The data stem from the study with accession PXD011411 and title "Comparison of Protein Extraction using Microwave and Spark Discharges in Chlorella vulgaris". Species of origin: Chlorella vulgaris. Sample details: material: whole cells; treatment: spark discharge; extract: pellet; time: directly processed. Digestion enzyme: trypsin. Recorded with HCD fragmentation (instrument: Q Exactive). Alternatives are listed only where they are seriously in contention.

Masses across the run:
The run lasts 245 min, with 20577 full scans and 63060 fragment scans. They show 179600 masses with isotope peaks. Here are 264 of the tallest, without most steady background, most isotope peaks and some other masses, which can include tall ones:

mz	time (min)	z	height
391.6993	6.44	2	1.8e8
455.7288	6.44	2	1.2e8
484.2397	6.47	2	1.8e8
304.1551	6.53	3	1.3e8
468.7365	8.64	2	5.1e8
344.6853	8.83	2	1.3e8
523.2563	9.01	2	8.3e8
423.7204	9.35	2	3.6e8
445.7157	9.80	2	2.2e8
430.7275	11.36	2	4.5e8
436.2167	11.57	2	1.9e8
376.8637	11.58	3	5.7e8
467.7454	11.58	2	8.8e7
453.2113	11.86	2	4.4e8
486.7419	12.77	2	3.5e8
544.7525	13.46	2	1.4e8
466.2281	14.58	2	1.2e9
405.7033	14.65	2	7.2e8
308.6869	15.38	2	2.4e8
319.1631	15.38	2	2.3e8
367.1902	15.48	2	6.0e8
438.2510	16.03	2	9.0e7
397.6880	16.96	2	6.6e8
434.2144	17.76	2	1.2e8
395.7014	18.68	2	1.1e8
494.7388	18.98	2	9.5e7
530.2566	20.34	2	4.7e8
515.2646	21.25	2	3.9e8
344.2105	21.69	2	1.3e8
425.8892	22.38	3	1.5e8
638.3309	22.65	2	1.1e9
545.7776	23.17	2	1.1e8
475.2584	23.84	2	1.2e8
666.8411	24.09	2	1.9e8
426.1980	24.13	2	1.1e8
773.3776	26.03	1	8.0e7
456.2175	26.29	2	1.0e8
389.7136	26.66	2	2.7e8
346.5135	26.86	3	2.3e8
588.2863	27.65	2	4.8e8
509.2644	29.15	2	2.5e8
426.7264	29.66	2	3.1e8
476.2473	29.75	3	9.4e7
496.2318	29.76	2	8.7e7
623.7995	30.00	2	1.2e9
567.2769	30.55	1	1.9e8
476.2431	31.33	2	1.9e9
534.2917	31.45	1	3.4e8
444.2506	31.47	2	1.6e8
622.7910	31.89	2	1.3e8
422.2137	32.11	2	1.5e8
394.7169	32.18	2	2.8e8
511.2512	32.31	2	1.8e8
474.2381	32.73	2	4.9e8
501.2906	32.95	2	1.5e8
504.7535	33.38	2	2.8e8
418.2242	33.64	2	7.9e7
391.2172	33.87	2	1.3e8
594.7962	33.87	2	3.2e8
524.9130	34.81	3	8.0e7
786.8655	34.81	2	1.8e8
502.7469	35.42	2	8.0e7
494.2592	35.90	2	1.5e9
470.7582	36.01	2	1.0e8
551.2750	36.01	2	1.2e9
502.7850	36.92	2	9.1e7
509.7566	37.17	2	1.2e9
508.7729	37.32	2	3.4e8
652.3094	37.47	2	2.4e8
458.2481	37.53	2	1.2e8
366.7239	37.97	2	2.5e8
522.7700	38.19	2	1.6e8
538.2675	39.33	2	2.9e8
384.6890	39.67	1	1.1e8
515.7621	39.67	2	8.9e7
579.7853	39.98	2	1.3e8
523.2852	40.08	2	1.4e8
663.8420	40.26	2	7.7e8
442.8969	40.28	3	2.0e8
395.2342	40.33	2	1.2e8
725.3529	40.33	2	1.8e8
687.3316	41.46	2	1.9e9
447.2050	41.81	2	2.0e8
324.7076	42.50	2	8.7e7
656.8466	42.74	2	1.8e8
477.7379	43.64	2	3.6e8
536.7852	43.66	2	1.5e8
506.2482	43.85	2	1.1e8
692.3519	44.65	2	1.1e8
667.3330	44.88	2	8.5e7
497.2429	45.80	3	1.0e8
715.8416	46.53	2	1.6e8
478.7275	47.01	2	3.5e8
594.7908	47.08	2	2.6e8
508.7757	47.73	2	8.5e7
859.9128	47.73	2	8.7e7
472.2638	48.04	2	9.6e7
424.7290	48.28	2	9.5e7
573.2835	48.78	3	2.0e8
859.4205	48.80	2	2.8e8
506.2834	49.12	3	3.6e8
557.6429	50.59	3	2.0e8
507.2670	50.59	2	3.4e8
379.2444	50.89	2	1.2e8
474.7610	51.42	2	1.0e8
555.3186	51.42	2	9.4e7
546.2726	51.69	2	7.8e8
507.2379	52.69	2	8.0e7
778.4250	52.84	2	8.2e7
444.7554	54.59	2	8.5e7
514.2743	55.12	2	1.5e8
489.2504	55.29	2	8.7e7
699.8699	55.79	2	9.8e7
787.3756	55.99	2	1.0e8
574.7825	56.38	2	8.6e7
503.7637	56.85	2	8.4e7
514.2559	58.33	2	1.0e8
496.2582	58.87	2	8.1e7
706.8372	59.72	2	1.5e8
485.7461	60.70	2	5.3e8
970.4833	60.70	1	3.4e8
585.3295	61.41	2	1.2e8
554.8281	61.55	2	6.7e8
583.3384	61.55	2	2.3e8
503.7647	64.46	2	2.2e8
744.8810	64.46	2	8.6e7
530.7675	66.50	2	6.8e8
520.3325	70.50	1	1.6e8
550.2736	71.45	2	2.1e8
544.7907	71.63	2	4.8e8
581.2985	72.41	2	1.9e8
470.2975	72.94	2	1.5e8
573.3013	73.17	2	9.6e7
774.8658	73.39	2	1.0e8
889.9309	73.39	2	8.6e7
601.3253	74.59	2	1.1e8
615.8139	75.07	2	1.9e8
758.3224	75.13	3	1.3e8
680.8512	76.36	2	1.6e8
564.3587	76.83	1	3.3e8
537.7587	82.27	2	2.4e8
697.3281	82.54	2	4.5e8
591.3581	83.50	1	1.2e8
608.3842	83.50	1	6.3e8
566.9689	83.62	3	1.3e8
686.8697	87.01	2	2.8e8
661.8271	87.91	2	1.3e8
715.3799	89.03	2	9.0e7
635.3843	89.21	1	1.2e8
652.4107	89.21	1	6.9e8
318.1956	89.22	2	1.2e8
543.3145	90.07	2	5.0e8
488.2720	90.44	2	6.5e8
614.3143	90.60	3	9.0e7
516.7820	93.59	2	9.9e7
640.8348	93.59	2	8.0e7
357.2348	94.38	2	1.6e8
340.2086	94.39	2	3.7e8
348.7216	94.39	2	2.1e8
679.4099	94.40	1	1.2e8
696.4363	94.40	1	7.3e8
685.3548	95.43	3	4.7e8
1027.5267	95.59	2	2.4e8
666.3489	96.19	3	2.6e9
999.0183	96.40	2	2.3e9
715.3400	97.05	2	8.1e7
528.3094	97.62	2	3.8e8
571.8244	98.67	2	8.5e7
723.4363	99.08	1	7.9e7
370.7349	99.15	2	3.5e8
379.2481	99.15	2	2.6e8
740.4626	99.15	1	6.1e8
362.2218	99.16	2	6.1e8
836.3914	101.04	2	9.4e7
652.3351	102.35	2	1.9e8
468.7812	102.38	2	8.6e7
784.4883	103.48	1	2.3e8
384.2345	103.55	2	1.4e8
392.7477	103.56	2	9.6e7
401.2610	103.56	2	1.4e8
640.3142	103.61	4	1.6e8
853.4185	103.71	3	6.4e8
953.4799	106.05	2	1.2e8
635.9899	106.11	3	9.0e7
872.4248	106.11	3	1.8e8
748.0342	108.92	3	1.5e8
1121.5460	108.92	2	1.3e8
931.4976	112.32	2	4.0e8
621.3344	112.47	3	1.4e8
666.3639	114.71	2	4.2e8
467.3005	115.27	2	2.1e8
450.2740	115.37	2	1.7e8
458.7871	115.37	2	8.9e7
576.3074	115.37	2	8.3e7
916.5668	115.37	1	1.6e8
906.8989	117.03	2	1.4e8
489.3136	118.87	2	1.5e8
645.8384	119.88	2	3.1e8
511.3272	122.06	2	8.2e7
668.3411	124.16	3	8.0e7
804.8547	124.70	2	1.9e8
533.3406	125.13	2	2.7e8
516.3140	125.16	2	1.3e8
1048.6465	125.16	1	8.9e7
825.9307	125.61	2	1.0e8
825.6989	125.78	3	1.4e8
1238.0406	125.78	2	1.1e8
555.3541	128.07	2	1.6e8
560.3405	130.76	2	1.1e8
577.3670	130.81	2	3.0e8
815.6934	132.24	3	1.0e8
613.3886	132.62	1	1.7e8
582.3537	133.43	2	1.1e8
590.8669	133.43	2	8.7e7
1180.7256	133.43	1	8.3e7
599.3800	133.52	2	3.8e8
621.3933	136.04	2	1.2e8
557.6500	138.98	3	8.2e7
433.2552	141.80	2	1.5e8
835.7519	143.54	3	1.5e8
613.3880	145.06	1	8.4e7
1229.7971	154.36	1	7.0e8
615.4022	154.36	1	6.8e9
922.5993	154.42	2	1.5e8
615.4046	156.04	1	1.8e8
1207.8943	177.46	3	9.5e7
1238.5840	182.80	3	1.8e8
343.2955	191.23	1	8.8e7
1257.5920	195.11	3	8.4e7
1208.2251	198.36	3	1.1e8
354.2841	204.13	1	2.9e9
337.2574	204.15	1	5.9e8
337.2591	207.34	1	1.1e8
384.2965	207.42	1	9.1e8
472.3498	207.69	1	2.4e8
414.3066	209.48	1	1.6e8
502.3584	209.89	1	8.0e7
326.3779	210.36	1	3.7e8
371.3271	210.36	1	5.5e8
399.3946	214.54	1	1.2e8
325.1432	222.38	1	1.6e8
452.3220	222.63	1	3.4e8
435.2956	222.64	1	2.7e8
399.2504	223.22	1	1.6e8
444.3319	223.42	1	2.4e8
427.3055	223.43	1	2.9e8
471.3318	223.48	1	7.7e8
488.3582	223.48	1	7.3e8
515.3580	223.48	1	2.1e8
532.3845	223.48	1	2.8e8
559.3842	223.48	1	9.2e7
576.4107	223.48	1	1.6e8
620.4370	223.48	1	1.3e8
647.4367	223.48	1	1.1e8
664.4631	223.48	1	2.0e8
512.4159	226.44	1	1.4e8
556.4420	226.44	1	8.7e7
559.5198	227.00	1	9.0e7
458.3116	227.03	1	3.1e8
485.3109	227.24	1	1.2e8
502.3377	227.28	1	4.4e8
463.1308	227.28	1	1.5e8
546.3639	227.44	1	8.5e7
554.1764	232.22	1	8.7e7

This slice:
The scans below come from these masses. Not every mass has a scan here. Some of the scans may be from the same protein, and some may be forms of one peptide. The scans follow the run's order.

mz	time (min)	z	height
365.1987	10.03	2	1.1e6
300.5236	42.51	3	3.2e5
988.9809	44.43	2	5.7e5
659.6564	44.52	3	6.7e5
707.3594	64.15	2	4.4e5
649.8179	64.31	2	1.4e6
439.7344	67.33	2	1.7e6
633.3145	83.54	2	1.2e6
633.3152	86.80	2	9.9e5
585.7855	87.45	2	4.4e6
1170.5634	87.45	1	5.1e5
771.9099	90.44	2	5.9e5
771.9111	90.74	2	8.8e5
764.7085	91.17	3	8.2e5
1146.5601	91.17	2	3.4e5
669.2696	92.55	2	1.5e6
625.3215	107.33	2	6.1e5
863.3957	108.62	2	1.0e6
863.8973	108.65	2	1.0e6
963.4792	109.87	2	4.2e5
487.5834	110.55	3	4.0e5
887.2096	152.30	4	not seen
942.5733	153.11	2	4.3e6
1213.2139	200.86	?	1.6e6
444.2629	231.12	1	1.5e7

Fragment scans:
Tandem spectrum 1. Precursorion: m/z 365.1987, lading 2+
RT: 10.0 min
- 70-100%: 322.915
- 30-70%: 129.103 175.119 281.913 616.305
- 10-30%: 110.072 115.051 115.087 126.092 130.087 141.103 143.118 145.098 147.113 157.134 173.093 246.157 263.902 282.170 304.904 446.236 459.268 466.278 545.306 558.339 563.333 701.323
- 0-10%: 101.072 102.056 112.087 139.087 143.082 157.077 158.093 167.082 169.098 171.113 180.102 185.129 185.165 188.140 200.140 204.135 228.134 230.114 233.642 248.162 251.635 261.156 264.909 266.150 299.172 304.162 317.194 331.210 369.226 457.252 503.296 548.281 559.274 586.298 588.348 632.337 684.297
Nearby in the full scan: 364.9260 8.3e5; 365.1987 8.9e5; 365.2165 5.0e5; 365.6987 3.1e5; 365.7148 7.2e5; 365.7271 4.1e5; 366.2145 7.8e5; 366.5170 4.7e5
Proposed peptides:
1. IGGPTER (almost certain, 98%)
Source protein: fumarate hydratase (D9Q98_006213, A0A9D4TX83)
Identified fragments: {"y(1)": 175.119, "y(2)": 304.162, "y(4)^2+": 251.635, "y(6)": 616.305, "b(2)": 171.113, "b(3)": 228.134, "y(1)-NH3": 158.093, "a(2)": 143.118, "a(3)": 200.140, "Imm-E": 102.056, "Imm-R-NH3": 112.087}

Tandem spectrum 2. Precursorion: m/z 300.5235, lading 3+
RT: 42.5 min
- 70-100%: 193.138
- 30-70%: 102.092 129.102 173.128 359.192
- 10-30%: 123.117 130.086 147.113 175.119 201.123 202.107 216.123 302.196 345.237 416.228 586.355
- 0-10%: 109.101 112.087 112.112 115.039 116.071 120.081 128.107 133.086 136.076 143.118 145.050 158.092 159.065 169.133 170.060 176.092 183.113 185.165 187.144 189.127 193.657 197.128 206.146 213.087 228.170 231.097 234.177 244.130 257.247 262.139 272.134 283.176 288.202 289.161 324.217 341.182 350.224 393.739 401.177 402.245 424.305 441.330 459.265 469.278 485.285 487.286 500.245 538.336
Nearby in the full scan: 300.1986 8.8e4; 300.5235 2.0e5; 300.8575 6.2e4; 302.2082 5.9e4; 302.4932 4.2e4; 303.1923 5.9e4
Proposed peptides:
1. ISLVKPDK (almost certain, 99%)
Source protein: Uncharacterized protein (D9Q98_001838, A0A9D4Z035)
Identified fragments: {"y(1)": 147.113, "y(2)": 262.139, "y(3)": 359.192, "y(4)": 487.286, "y(5)": 586.355, "y(6)^2+": 350.224, "y(7)^2+": 393.739, "b(2)": 201.123, "y(1)-H2O": 129.102, "y(1)-NH3": 130.086, "y(2)-H2O": 244.130, "y(3)-H2O": 341.182, "y(4)-H2O": 469.278, "b(2)-H2O": 183.113, "a(2)": 173.128}

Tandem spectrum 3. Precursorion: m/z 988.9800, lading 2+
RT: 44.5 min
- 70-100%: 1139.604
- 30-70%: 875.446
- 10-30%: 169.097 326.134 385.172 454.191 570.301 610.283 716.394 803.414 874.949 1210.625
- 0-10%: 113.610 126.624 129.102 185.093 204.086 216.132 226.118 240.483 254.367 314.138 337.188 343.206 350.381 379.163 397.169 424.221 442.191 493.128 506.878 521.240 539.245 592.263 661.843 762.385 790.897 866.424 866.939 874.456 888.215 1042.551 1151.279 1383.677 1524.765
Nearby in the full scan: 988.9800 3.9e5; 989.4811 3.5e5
Proposed peptides:
1. [+42.0106]-ADPAGPSEAPPAASPETNKK (almost certain, 99%)
Source protein: Cell division cycle protein 48 (D9Q98_006142, A0A9D4Z1L1)
Identified fragments: {"y(6)": 716.394, "y(7)": 803.414, "y(8)": 874.456, "y(10)": 1042.551, "y(11)": 1139.604, "y(11)^2+": 570.301, "y(12)": 1210.625, "y(15)^2+": 762.385, "y(16)^2+": 790.897, "y(18)^2+": 874.949, "b(3)": 326.134, "b(4)": 397.169, "b(5)": 454.191, "y(1)-H2O": 129.102, "y(13)-NH3^2+": 661.843, "y(18)-NH3^2+": 866.424, "b(4)-H2O": 379.163, "int(PA)": 169.097, "int(PS)": 185.093, "int(PAG)": 226.118, "int(APPA)": 337.188, "int(PSEA)": 385.172, "int(PETN)": 442.191, "int(PAGPSE)": 539.245, "y(18)^2+ 13C": 875.446}

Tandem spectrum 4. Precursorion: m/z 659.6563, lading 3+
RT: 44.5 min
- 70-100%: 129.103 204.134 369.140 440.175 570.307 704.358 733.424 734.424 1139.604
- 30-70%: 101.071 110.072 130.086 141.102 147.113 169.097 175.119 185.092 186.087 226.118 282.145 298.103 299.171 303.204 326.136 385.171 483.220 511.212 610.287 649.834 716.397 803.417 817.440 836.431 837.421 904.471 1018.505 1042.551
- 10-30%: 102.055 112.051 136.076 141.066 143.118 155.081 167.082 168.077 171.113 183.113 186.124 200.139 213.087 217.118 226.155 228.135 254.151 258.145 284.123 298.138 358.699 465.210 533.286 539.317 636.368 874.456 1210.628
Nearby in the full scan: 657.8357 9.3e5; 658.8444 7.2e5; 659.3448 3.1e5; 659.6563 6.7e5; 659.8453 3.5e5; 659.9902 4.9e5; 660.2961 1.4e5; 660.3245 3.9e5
The same neutral mass as scan 3, at another charge and at about the same time. Recurring here: that scan's b(3), y(6), y(7), y(8), y(10), y(11), y(11)^2+ and y(12).
Proposed peptides:
1. [+42.0106]-ADPAGPSEAPPAASPETNKK (highly likely, 90%)
Source protein: Cell division cycle protein 48 (D9Q98_006142, A0A9D4Z1L1)
Identified fragments: {"y(1)": 147.113, "y(6)": 716.397, "y(6)^2+": 358.699, "y(7)": 803.417, "y(8)": 874.456, "y(10)": 1042.551, "y(11)": 1139.604, "y(11)^2+": 570.307, "y(12)": 1210.628, "b(3)": 326.136, "y(1)-H2O": 129.103, "y(1)-NH3": 130.086, "a(3)": 298.138, "int(PAG)": 226.118, "int(DPA)": 284.123, "int(PSEA)": 385.171, "Imm-E": 102.055}

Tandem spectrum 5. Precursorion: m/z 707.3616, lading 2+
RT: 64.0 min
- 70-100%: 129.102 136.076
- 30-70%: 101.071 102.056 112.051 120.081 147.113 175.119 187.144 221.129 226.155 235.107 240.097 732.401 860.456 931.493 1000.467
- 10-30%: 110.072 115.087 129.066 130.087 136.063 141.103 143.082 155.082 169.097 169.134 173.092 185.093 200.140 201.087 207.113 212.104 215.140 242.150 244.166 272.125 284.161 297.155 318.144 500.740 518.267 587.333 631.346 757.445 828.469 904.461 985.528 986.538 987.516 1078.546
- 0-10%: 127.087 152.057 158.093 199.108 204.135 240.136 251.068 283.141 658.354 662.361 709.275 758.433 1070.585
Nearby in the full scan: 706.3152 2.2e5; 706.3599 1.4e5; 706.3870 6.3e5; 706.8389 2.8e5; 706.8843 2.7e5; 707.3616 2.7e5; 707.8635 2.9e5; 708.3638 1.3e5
Proposed peptides:
1. YATFAQTLQQSR (almost certain, 99%)
Source protein: Cell division cycle protein 48 (D9Q98_006142, A0A9D4Z1L1)
Identified fragments: {"y(1)": 175.119, "y(4)": 518.267, "y(5)": 631.346, "y(6)": 732.401, "y(7)": 860.456, "y(8)": 931.493, "b(2)": 235.107, "y(1)-NH3": 158.093, "b(3)-H2O": 318.144, "a(2)": 207.113, "Imm-Q": 101.071, "Imm-F": 120.081, "Imm-Y": 136.076}

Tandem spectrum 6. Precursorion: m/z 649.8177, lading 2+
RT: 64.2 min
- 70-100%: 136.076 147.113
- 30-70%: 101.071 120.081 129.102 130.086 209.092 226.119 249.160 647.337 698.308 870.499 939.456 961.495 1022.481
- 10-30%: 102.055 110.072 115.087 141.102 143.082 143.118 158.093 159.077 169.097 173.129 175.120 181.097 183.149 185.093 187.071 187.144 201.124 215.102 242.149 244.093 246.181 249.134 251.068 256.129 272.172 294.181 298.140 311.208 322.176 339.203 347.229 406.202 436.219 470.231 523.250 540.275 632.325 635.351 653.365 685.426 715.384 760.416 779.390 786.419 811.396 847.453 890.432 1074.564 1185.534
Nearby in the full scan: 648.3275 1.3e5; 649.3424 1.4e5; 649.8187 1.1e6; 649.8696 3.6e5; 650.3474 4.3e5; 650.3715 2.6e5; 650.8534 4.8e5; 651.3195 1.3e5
Proposed peptides:
1. IYDQFGEEAVK (highly likely, 90%)
Source protein: Uncharacterized protein (D9Q98_003664, A0A9D4YZ90)
Identified fragments: {"y(1)": 147.113, "y(2)": 246.181, "y(6)": 632.325, "y(7)": 779.390, "y(9)": 1022.481, "y(10)": 1185.534, "y(1)-H2O": 129.102, "y(1)-NH3": 130.086, "y(8)-NH3": 890.432, "a(2)": 249.160, "Imm-Q": 101.071, "Imm-E": 102.055, "Imm-F": 120.081, "Imm-Y": 136.076}

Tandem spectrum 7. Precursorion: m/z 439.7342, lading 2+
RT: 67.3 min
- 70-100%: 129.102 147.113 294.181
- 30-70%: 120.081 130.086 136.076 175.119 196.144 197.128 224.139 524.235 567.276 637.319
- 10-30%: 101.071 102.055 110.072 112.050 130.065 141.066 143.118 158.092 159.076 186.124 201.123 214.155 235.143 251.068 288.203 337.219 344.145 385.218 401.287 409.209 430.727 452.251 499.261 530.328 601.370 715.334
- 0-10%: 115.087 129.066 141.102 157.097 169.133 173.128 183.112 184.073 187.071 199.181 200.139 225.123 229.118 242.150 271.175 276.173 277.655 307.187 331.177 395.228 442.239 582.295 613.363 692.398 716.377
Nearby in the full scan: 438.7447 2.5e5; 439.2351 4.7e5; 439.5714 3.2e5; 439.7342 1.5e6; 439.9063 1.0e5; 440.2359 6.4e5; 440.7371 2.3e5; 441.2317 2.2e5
Proposed peptides:
1. QLIDDFK (almost certain, 99%)
Source protein: 60S acidic ribosomal protein P0 (D9Q98_006641, A0A9D4YV69)
Identified fragments: {"y(1)": 147.113, "y(2)": 294.181, "y(3)": 409.209, "y(4)": 524.235, "y(5)": 637.319, "b(2)": 242.150, "y(1)-H2O": 129.102, "y(1)-NH3": 130.086, "y(2)-H2O": 276.173, "b(2)-H2O": 224.139, "b(2)-NH3": 225.123, "b(4)-H2O": 452.251, "b(5)-H2O": 567.276, "b(6)-NH3": 715.334, "a(1)": 101.071, "a(2)": 214.155, "precursor-H2O^2+": 430.727, "int(ID-CO)": 201.123, "int(ID)": 229.118, "int(IDD)": 344.145, "Imm-F": 120.081}

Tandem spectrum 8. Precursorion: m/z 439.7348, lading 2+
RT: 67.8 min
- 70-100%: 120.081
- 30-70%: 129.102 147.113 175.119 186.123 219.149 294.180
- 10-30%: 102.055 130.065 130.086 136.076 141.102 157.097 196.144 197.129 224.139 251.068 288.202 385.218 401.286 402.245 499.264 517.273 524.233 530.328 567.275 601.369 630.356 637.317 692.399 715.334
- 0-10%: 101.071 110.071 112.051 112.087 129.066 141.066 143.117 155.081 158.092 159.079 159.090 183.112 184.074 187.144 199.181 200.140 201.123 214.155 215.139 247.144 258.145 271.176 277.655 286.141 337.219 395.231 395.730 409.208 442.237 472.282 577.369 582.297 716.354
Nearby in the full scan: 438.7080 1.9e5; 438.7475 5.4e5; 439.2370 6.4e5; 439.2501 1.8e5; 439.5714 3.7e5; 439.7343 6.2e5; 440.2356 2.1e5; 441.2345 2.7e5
Same precursor as scan 7. The peaks in common include scan 7's y(1), y(2), y(3), y(4) and y(5).
Proposed peptides:
1. QLIDDFK (almost certain, 99%)
Source protein: 60S acidic ribosomal protein P0 (D9Q98_006641, A0A9D4YV69)
Identified fragments: {"y(1)": 147.113, "y(2)": 294.180, "y(3)": 409.208, "y(4)": 524.233, "y(5)": 637.317, "y(1)-H2O": 129.102, "y(1)-NH3": 130.086, "b(2)-H2O": 224.139, "b(3)-H2O": 337.219, "b(5)-H2O": 567.275, "b(6)-NH3": 715.334, "a(1)": 101.071, "a(2)": 214.155, "Imm-F": 120.081}
Likely also present: RLDGGTDAELLR [z=3] - y(1) 175.119, y(2) 288.202, b(3) 385.218, y(3) 401.286, b(4) 442.237, b(5) 499.264, y(4) 530.328, y(5) 601.369

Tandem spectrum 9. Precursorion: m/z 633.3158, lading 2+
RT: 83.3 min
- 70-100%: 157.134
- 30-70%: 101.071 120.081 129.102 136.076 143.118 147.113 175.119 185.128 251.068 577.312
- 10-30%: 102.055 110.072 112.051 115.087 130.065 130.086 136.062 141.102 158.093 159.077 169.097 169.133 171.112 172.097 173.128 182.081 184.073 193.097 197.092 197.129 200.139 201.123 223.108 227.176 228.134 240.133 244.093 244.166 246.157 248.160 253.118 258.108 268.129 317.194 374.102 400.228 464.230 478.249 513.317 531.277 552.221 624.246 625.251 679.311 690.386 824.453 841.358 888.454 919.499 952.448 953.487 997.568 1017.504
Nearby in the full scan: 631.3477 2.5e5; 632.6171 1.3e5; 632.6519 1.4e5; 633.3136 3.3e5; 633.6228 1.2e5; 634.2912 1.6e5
Proposed peptides:
1. AIEDM[+15.9949]ILM[+15.9949]AAR (almost certain, 99%)
Source protein: Uncharacterized protein (D9Q98_001838, A0A9D4Z035)
Identified fragments: {"y(1)": 175.119, "y(2)": 246.157, "y(3)": 317.194, "y(4)": 464.230, "y(5)": 577.312, "y(8)": 952.448, "b(2)": 185.128, "y(1)-NH3": 158.093, "y(4)-CH4SO": 400.228, "y(5)-CH4SO": 513.317, "y(9)-CH4SO": 1017.504, "a(2)": 157.134, "Imm-E": 102.055}

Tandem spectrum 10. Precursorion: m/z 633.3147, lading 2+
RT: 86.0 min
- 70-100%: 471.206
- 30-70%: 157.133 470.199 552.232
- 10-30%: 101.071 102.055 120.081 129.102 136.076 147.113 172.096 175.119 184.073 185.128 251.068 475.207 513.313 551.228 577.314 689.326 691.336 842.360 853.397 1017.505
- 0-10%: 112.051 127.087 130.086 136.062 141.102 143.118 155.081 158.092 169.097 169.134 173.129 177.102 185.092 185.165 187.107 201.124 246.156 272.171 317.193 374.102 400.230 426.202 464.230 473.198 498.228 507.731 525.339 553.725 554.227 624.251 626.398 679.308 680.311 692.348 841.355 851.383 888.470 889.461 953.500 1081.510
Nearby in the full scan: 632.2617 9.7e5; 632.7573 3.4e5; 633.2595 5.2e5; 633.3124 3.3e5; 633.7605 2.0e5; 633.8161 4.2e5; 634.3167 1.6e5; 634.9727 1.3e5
Same precursor as scan 9, but 3 min later. Recurring here: scan 9's b(2), y(1), y(2), y(3), y(4) and y(5).
Proposed peptides:
1. AIEDM[+15.9949]ILM[+15.9949]AAR (almost certain, 99%)
Source protein: Uncharacterized protein (D9Q98_001838, A0A9D4Z035)
Identified fragments: {"y(1)": 175.119, "y(2)": 246.156, "y(3)": 317.193, "y(4)": 464.230, "y(5)": 577.314, "y(9)": 1081.510, "b(2)": 185.128, "b(6)": 689.326, "y(1)-NH3": 158.092, "y(4)-CH4SO": 400.230, "y(5)-CH4SO": 513.313, "y(6)-CH4SO": 626.398, "y(9)-CH4SO": 1017.505, "a(2)": 157.133, "Imm-E": 102.055}

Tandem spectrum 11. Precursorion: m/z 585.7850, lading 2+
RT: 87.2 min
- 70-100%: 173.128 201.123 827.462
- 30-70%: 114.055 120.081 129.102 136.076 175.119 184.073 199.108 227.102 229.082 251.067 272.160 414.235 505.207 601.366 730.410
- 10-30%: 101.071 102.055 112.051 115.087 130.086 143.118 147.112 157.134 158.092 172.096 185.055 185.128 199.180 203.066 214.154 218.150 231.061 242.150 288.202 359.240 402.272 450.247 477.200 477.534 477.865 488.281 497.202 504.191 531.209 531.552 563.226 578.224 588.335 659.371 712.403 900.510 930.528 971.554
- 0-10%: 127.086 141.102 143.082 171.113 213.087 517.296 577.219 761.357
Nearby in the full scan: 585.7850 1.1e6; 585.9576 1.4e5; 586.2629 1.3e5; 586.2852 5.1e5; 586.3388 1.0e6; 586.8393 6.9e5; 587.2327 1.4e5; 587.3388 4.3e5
Proposed peptides:
1. [+42.0106]-ADDPELEAIR (almost certain, 99%)
Source protein: Uncharacterized protein (D9Q98_001838, A0A9D4Z035)
Identified fragments: {"y(1)": 175.119, "y(2)": 288.202, "y(3)": 359.240, "y(4)": 488.281, "y(5)": 601.366, "y(6)": 730.410, "y(7)": 827.462, "y(7)^2+": 414.235, "b(1)": 114.055, "b(2)": 229.082, "y(1)-NH3": 158.092, "y(6)-H2O": 712.403, "Imm-E": 102.055}
Likely also present: SLAAGLAADLAAK [z=2] - y(1) 147.112, b(2) 201.123, y(2) 218.150, b(3) 272.160, y(4) 402.272, y(5) 517.296, y(6) 588.335, y(7) 659.371, y(10) 900.510, y(11) 971.554

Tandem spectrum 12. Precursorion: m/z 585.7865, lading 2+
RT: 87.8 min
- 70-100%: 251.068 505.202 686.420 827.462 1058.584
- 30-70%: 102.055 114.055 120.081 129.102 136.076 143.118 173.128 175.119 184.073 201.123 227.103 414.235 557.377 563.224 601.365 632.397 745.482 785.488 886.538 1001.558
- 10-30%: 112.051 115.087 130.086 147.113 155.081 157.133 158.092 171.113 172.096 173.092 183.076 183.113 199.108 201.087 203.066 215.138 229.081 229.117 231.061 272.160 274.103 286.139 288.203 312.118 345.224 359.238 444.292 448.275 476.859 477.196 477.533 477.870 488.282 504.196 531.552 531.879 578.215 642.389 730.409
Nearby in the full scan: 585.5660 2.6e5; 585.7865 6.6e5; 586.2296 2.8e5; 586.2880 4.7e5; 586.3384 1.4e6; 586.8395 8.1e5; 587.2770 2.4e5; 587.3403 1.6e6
The same precursor as scan 11. Shared peaks include that scan's y(1), y(2), y(3), y(4), y(5), y(6), y(7) and y(7)^2+.
Proposed peptides:
1. [+42.0106]-ADDPELEAIR (almost certain, 99%)
Source protein: Uncharacterized protein (D9Q98_001838, A0A9D4Z035)
Identified fragments: {"y(1)": 175.119, "y(2)": 288.203, "y(3)": 359.238, "y(4)": 488.282, "y(5)": 601.365, "y(6)": 730.409, "y(7)": 827.462, "y(7)^2+": 414.235, "b(1)": 114.055, "b(2)": 229.081, "y(1)-NH3": 158.092, "a(2)": 201.087, "Imm-E": 102.055}
Likely also present: IGDTVELVGLR [z=2] - b(2) 171.113, b(3) 286.139, y(3) 345.224, y(4) 444.292, y(5) 557.377, y(6) 686.420, y(7) 785.488, y(8) 886.538, y(9) 1001.558, y(10) 1058.584

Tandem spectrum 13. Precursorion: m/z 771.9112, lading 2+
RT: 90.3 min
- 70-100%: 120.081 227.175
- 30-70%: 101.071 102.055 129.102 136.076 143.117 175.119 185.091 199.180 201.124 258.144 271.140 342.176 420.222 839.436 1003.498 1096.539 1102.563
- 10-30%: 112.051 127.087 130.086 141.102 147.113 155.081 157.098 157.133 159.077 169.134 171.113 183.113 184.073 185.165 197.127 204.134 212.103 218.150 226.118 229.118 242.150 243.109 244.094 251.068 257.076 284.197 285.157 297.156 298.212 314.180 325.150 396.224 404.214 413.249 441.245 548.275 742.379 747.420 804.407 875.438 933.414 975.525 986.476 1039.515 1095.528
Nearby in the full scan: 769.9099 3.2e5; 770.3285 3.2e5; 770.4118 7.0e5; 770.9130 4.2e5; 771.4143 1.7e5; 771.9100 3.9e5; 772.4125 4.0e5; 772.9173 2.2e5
Proposed peptides:
1. VGNAVVQAATEVAEGK (almost certain, 99%)
Source protein: fumarate hydratase (D9Q98_006213, A0A9D4TX83)
Identified fragments: {"y(1)": 147.113, "y(2)": 204.134, "y(4)": 404.214, "y(8)": 804.407, "y(9)": 875.438, "y(10)": 1003.498, "y(11)": 1102.563, "b(2)": 157.098, "b(3)": 271.140, "b(4)": 342.176, "b(5)": 441.245, "y(1)-NH3": 130.086, "y(10)-NH3": 986.476, "b(4)-NH3": 325.150, "a(2)": 129.102, "a(4)": 314.180, "a(5)": 413.249, "int(GNA)": 243.109, "int(NAV)": 285.157, "Imm-Q": 101.071, "Imm-E": 102.055}

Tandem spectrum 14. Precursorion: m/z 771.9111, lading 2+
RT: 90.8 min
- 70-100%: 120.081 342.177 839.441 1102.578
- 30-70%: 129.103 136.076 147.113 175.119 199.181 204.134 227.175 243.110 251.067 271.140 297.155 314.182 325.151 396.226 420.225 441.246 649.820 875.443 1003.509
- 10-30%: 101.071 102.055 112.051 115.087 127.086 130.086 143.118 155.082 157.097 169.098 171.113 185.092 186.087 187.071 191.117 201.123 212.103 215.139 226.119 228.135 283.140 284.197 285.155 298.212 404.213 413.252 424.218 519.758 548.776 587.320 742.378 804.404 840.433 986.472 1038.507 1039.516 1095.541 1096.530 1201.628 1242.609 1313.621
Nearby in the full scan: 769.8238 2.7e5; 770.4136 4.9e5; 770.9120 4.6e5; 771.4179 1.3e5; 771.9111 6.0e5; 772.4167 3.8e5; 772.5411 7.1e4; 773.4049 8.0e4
Same precursor as scan 13. The peaks in common include that scan's b(5), y(1), y(2), y(4), y(8), y(9), y(10) and y(11).
Proposed peptides:
1. VGNAVVQAATEVAEGK (almost certain, 99%)
Source protein: fumarate hydratase (D9Q98_006213, A0A9D4TX83)
Identified fragments: {"y(1)": 147.113, "y(2)": 204.134, "y(4)": 404.213, "y(8)": 804.404, "y(9)": 875.443, "y(10)": 1003.509, "y(11)": 1102.578, "b(2)": 157.097, "b(3)": 271.140, "b(4)": 342.177, "b(5)": 441.246, "y(1)-NH3": 130.086, "y(10)-NH3": 986.472, "b(4)-NH3": 325.151, "b(5)-NH3": 424.218, "a(2)": 129.103, "a(4)": 314.182, "a(5)": 413.252, "int(GNA)": 243.110, "int(NAV)": 285.155, "Imm-Q": 101.071, "Imm-E": 102.055}

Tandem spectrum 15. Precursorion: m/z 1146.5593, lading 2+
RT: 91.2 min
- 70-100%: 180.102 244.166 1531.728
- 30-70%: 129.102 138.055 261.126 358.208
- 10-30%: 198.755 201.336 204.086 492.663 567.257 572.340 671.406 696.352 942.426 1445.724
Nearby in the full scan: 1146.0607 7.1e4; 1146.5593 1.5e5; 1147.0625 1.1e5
Proposed peptides:
1. LM[+15.9949]VDDAVSTQEDNSVVTLNPK via the M+1 peak (highly likely, 85%)
Source protein: Cell division cycle protein 48 (D9Q98_006142, A0A9D4Z1L1)
Identified fragments: {"y(2)": 244.166, "y(3)": 358.208, "y(5)": 572.340, "y(6)": 671.406, "b(2)": 261.126, "y(1)-H2O": 129.102, "b(7)-CH4SO": 696.352}

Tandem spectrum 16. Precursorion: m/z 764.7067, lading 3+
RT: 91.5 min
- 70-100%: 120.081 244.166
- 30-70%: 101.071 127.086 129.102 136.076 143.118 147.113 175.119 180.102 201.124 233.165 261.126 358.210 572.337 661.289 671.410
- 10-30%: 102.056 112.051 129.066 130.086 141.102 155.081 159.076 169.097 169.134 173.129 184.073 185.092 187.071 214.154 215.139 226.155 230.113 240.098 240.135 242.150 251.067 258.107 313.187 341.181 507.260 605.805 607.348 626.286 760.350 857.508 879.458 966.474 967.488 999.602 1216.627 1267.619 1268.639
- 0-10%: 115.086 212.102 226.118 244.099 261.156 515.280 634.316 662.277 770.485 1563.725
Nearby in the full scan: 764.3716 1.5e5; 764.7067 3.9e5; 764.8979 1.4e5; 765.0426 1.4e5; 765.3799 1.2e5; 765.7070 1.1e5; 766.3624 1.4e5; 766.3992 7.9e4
Proposed peptides:
1. LM[+15.9949]VDDAVSTQEDNSVVTLNPK via the M+1 peak (highly likely, 85%)
2. LM[+15.9949]VDDAVSTQEDN[+0.9840]SVVTLNPK (less likely, 15%)
The extra dalton could be deamidation or an isotope peak.
Source protein: Cell division cycle protein 48 (D9Q98_006142, A0A9D4Z1L1)
Identified fragments, assuming the first: {"y(1)": 147.113, "y(2)": 244.166, "y(3)": 358.210, "y(5)": 572.337, "y(6)": 671.410, "y(7)": 770.485, "y(8)": 857.508, "y(18)^2+": 966.474, "b(2)": 261.126, "b(6)": 661.289, "b(7)": 760.350, "y(1)-H2O": 129.102, "y(1)-NH3": 130.086, "y(2)-H2O": 226.155, "y(3)-NH3": 341.181, "Imm-Q": 101.071, "Imm-E": 102.056}

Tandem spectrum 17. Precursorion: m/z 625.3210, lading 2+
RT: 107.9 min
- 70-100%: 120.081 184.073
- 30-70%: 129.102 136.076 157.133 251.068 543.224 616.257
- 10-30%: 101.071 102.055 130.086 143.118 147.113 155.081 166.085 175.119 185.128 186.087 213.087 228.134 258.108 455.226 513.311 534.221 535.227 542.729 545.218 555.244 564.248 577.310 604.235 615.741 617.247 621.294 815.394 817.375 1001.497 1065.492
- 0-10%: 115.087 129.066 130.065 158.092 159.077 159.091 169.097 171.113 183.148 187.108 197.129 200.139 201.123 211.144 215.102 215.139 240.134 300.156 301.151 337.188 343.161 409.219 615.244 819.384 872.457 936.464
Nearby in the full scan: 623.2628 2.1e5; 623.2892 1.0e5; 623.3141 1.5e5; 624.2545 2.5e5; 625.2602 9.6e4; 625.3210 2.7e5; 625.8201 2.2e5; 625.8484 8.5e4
Compared with scan 10, the neutral mass is about 15.99 Da lighter. Shared peaks include scan 10's b(2), y(1) and y(5).
Proposed peptides:
1. AIEDMILM[+15.9949]AAR (highly likely, 85%)
Source protein: Uncharacterized protein (D9Q98_001838, A0A9D4Z035)
Identified fragments: {"y(1)": 175.119, "y(5)": 577.310, "y(8)": 936.464, "b(2)": 185.128, "y(1)-NH3": 158.092, "y(5)-CH4SO": 513.311, "y(6)-NH3^2+": 337.188, "a(2)": 157.133, "Imm-E": 102.055}

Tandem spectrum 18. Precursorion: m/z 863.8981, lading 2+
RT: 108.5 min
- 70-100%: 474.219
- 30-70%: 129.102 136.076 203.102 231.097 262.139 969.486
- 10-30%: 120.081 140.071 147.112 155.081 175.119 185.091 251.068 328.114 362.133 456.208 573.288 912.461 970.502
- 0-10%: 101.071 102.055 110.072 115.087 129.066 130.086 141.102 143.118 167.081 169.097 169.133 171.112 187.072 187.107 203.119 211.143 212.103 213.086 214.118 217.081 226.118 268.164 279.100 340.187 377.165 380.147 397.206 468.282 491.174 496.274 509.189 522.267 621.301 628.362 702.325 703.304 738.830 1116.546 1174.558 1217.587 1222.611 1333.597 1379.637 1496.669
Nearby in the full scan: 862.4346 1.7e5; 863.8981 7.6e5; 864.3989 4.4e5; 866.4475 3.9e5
Proposed peptides:
1. TEYDTFGPLEVPDDK via the M+1 peak (almost certain, 99%)
Source protein: fumarate hydratase (D9Q98_006213, A0A9D4TX83)
Identified fragments: {"y(1)": 147.112, "y(2)": 262.139, "y(3)": 377.165, "y(4)": 474.219, "y(5)": 573.288, "y(6)": 702.325, "y(8)": 912.461, "y(9)": 969.486, "y(10)": 1116.546, "y(11)": 1217.587, "b(2)": 231.097, "b(4)": 509.189, "y(1)-H2O": 129.102, "y(1)-NH3": 130.086, "y(4)-H2O": 456.208, "b(2)-H2O": 213.086, "b(4)-H2O": 491.174, "a(2)": 203.102, "int(GP)": 155.081, "int(PL)": 211.143, "int(DT)": 217.081, "int(GPL)": 268.164, "int(PDD)": 328.114, "int(PLE)": 340.187, "int(YDT-H2O)": 362.133, "int(YDT)": 380.147, "int(GPLE)": 397.206, "Imm-E": 102.055, "Imm-F": 120.081, "Imm-Y": 136.076}

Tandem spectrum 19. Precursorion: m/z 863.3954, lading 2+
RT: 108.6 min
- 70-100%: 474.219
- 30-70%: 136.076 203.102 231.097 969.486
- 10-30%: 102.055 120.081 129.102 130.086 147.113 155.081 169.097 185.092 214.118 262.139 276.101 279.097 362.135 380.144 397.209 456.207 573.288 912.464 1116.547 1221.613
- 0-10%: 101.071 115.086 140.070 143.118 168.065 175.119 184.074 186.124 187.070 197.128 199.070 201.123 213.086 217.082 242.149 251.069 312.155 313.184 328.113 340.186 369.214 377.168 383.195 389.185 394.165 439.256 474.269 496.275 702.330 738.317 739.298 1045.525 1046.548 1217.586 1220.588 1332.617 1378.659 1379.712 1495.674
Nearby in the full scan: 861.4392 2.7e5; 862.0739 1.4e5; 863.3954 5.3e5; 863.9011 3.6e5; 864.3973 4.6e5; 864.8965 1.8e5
Proposed peptides:
1. TEYDTFGPLEVPDDK (almost certain, 99%)
Source protein: fumarate hydratase (D9Q98_006213, A0A9D4TX83)
Identified fragments: {"y(1)": 147.113, "y(2)": 262.139, "y(3)": 377.168, "y(4)": 474.219, "y(5)": 573.288, "y(6)": 702.330, "y(8)": 912.464, "y(9)": 969.486, "y(10)": 1116.547, "y(11)": 1217.586, "y(12)": 1332.617, "y(13)": 1495.674, "b(2)": 231.097, "b(3)": 394.165, "y(1)-H2O": 129.102, "y(1)-NH3": 130.086, "y(4)-H2O": 456.207, "b(2)-H2O": 213.086, "b(6)-H2O": 739.298, "a(2)": 203.102, "int(GP)": 155.081, "int(VP)": 197.128, "int(DT-H2O)": 199.070, "int(DT)": 217.082, "int(YD)": 279.097, "int(VPD)": 312.155, "int(PDD)": 328.113, "int(PLE)": 340.186, "int(YDT-H2O)": 362.135, "int(YDT)": 380.144, "int(GPLE)": 397.209, "int(PLEV)": 439.256, "Imm-E": 102.055, "Imm-F": 120.081, "Imm-Y": 136.076}

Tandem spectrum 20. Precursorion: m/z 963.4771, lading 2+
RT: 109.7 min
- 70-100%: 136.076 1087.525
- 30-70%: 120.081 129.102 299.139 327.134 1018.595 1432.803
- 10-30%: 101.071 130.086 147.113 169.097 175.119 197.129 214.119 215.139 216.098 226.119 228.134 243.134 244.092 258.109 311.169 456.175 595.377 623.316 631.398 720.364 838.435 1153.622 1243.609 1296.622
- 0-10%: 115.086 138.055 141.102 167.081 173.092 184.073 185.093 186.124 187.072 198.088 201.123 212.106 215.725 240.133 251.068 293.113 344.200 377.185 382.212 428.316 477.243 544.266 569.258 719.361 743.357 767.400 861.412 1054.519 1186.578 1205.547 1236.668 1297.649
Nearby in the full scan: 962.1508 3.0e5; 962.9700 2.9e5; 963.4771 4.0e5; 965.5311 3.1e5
Proposed peptides:
1. YYELLGVPQDASEAELK via the M+1 peak (highly likely, 90%)
Source protein: Uncharacterized protein (D9Q98_003664, A0A9D4YZ90)
Identified fragments: {"y(1)": 147.113, "y(10)": 1087.525, "y(10)^2+": 544.266, "y(11)": 1186.578, "y(12)": 1243.609, "b(2)": 327.134, "b(3)": 456.175, "b(4)": 569.258, "b(7)": 838.435, "y(1)-H2O": 129.102, "y(1)-NH3": 130.086, "a(2)": 299.139, "Imm-Q": 101.071, "Imm-Y": 136.076}

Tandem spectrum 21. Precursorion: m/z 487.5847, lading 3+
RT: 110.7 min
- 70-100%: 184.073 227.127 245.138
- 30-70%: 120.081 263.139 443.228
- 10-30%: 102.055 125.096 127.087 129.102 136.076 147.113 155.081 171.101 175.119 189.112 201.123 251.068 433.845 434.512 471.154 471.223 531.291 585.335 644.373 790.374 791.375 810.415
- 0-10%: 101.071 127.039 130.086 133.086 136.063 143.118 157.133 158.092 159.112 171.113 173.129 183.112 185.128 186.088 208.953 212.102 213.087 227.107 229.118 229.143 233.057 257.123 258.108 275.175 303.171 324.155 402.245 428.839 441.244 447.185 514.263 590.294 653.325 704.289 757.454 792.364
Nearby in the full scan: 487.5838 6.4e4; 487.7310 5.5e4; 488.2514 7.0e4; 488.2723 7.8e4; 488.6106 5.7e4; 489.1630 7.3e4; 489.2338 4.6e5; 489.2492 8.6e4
Proposed peptides: no peptide assigned

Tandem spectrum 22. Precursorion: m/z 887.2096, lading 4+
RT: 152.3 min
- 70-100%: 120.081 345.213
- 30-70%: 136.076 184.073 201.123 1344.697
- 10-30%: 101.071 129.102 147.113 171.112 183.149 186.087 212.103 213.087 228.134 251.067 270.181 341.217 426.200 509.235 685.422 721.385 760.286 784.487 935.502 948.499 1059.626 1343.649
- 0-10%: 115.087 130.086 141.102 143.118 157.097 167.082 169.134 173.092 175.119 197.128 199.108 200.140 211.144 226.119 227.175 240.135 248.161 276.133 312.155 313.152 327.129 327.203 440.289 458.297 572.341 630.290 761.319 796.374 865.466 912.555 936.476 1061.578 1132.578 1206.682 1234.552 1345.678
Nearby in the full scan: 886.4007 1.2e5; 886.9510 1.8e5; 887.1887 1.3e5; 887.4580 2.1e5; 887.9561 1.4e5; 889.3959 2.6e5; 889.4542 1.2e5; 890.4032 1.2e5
Proposed peptides:
1. VGLVAPNDVTIPAGNTGM[+15.9949]DPSQTSFFQVLNIPTK via the M+1 peak (more likely than not, 80%)
Source protein: 60S acidic ribosomal protein P0 (D9Q98_006641, A0A9D4YV69), if the peptide is right
Identified fragments: {"y(1)": 147.113, "y(2)": 248.161, "y(3)": 345.213, "y(4)": 458.297, "y(5)": 572.341, "y(6)": 685.422, "y(7)": 784.487, "y(8)": 912.555, "y(9)": 1059.626, "y(10)": 1206.682, "b(2)": 157.097, "b(3)": 270.181, "b(5)": 440.289, "b(9)": 865.466, "y(1)-NH3": 130.086, "y(3)-H2O": 327.203, "b(10)-H2O": 948.499, "a(2)": 129.102, "int(PAG)": 226.119, "int(PSQ)": 313.152, "int(PND)": 327.129, "int(QVL)": 341.217, "int(PNDV)": 426.200, "Imm-Q": 101.071, "Imm-F": 120.081}

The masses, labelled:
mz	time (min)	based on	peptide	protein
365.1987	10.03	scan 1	IGGPTER	fumarate hydratase (A0A9D4TX83)
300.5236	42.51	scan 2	ISLVKPDK	Uncharacterized protein (A0A9D4Z035)
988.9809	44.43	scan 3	[+42.0106]-ADPAGPSEAPPAASPETNKK	Cell division cycle protein 48 (A0A9D4Z1L1)
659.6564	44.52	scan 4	[+42.0106]-ADPAGPSEAPPAASPETNKK	Cell division cycle protein 48 (A0A9D4Z1L1)
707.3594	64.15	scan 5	YATFAQTLQQSR	Cell division cycle protein 48 (A0A9D4Z1L1)
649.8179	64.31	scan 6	IYDQFGEEAVK	Uncharacterized protein (A0A9D4YZ90)
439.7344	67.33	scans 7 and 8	QLIDDFK	60S acidic ribosomal protein P0 (A0A9D4YV69)
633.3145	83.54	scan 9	AIEDM[+15.9949]ILM[+15.9949]AAR	Uncharacterized protein (A0A9D4Z035)
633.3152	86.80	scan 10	AIEDM[+15.9949]ILM[+15.9949]AAR	Uncharacterized protein (A0A9D4Z035)
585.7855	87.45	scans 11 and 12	[+42.0106]-ADDPELEAIR	Uncharacterized protein (A0A9D4Z035)
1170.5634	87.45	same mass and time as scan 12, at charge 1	[+42.0106]-ADDPELEAIR	Uncharacterized protein (A0A9D4Z035)
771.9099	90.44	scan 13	VGNAVVQAATEVAEGK	fumarate hydratase (A0A9D4TX83)
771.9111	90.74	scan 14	VGNAVVQAATEVAEGK	fumarate hydratase (A0A9D4TX83)
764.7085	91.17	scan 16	LM[+15.9949]VDDAVSTQEDNSVVTLNPK via the M+1 peak	Cell division cycle protein 48 (A0A9D4Z1L1)
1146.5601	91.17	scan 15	LM[+15.9949]VDDAVSTQEDNSVVTLNPK via the M+1 peak	Cell division cycle protein 48 (A0A9D4Z1L1)
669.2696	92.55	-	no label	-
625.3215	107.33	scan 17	AIEDMILM[+15.9949]AAR	Uncharacterized protein (A0A9D4Z035)
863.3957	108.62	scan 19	TEYDTFGPLEVPDDK	fumarate hydratase (A0A9D4TX83)
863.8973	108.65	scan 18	TEYDTFGPLEVPDDK via the M+1 peak	fumarate hydratase (A0A9D4TX83)
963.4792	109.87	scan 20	YYELLGVPQDASEAELK via the M+1 peak	Uncharacterized protein (A0A9D4YZ90)
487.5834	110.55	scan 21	no label	-
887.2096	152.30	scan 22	VGLVAPNDVTIPAGNTGM[+15.9949]DPSQTSFFQVLNIPTK via the M+1 peak (uncertain)	60S acidic ribosomal protein P0 (A0A9D4YV69), if the peptide is right
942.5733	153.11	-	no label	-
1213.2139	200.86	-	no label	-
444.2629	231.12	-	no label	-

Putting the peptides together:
- Scans 1, 13, 14, 18 and 19: 3 peptides of fumarate hydratase (D9Q98_006213, A0A9D4TX83). These scans cover residues 29-43, 58-64 and 94-109 of its 488 residues.
- Scans 2, 9, 10, 11, 12 and 17: 3 peptides of Uncharacterized protein (D9Q98_001838, A0A9D4Z035). These scans cover residues 2-11, 70-77 and 80-90 of its 133 residues.
- Scans 3, 4, 5, 15 and 16: 3 peptides of Cell division cycle protein 48 (D9Q98_006142, A0A9D4Z1L1). These scans cover residues 2-21, 37-57 and 768-779 of its 826 residues.
- Scans 6 and 20: 2 peptides of Uncharacterized protein (D9Q98_003664, A0A9D4YZ90). These scans cover residues 30-46 and 85-95 of its 433 residues.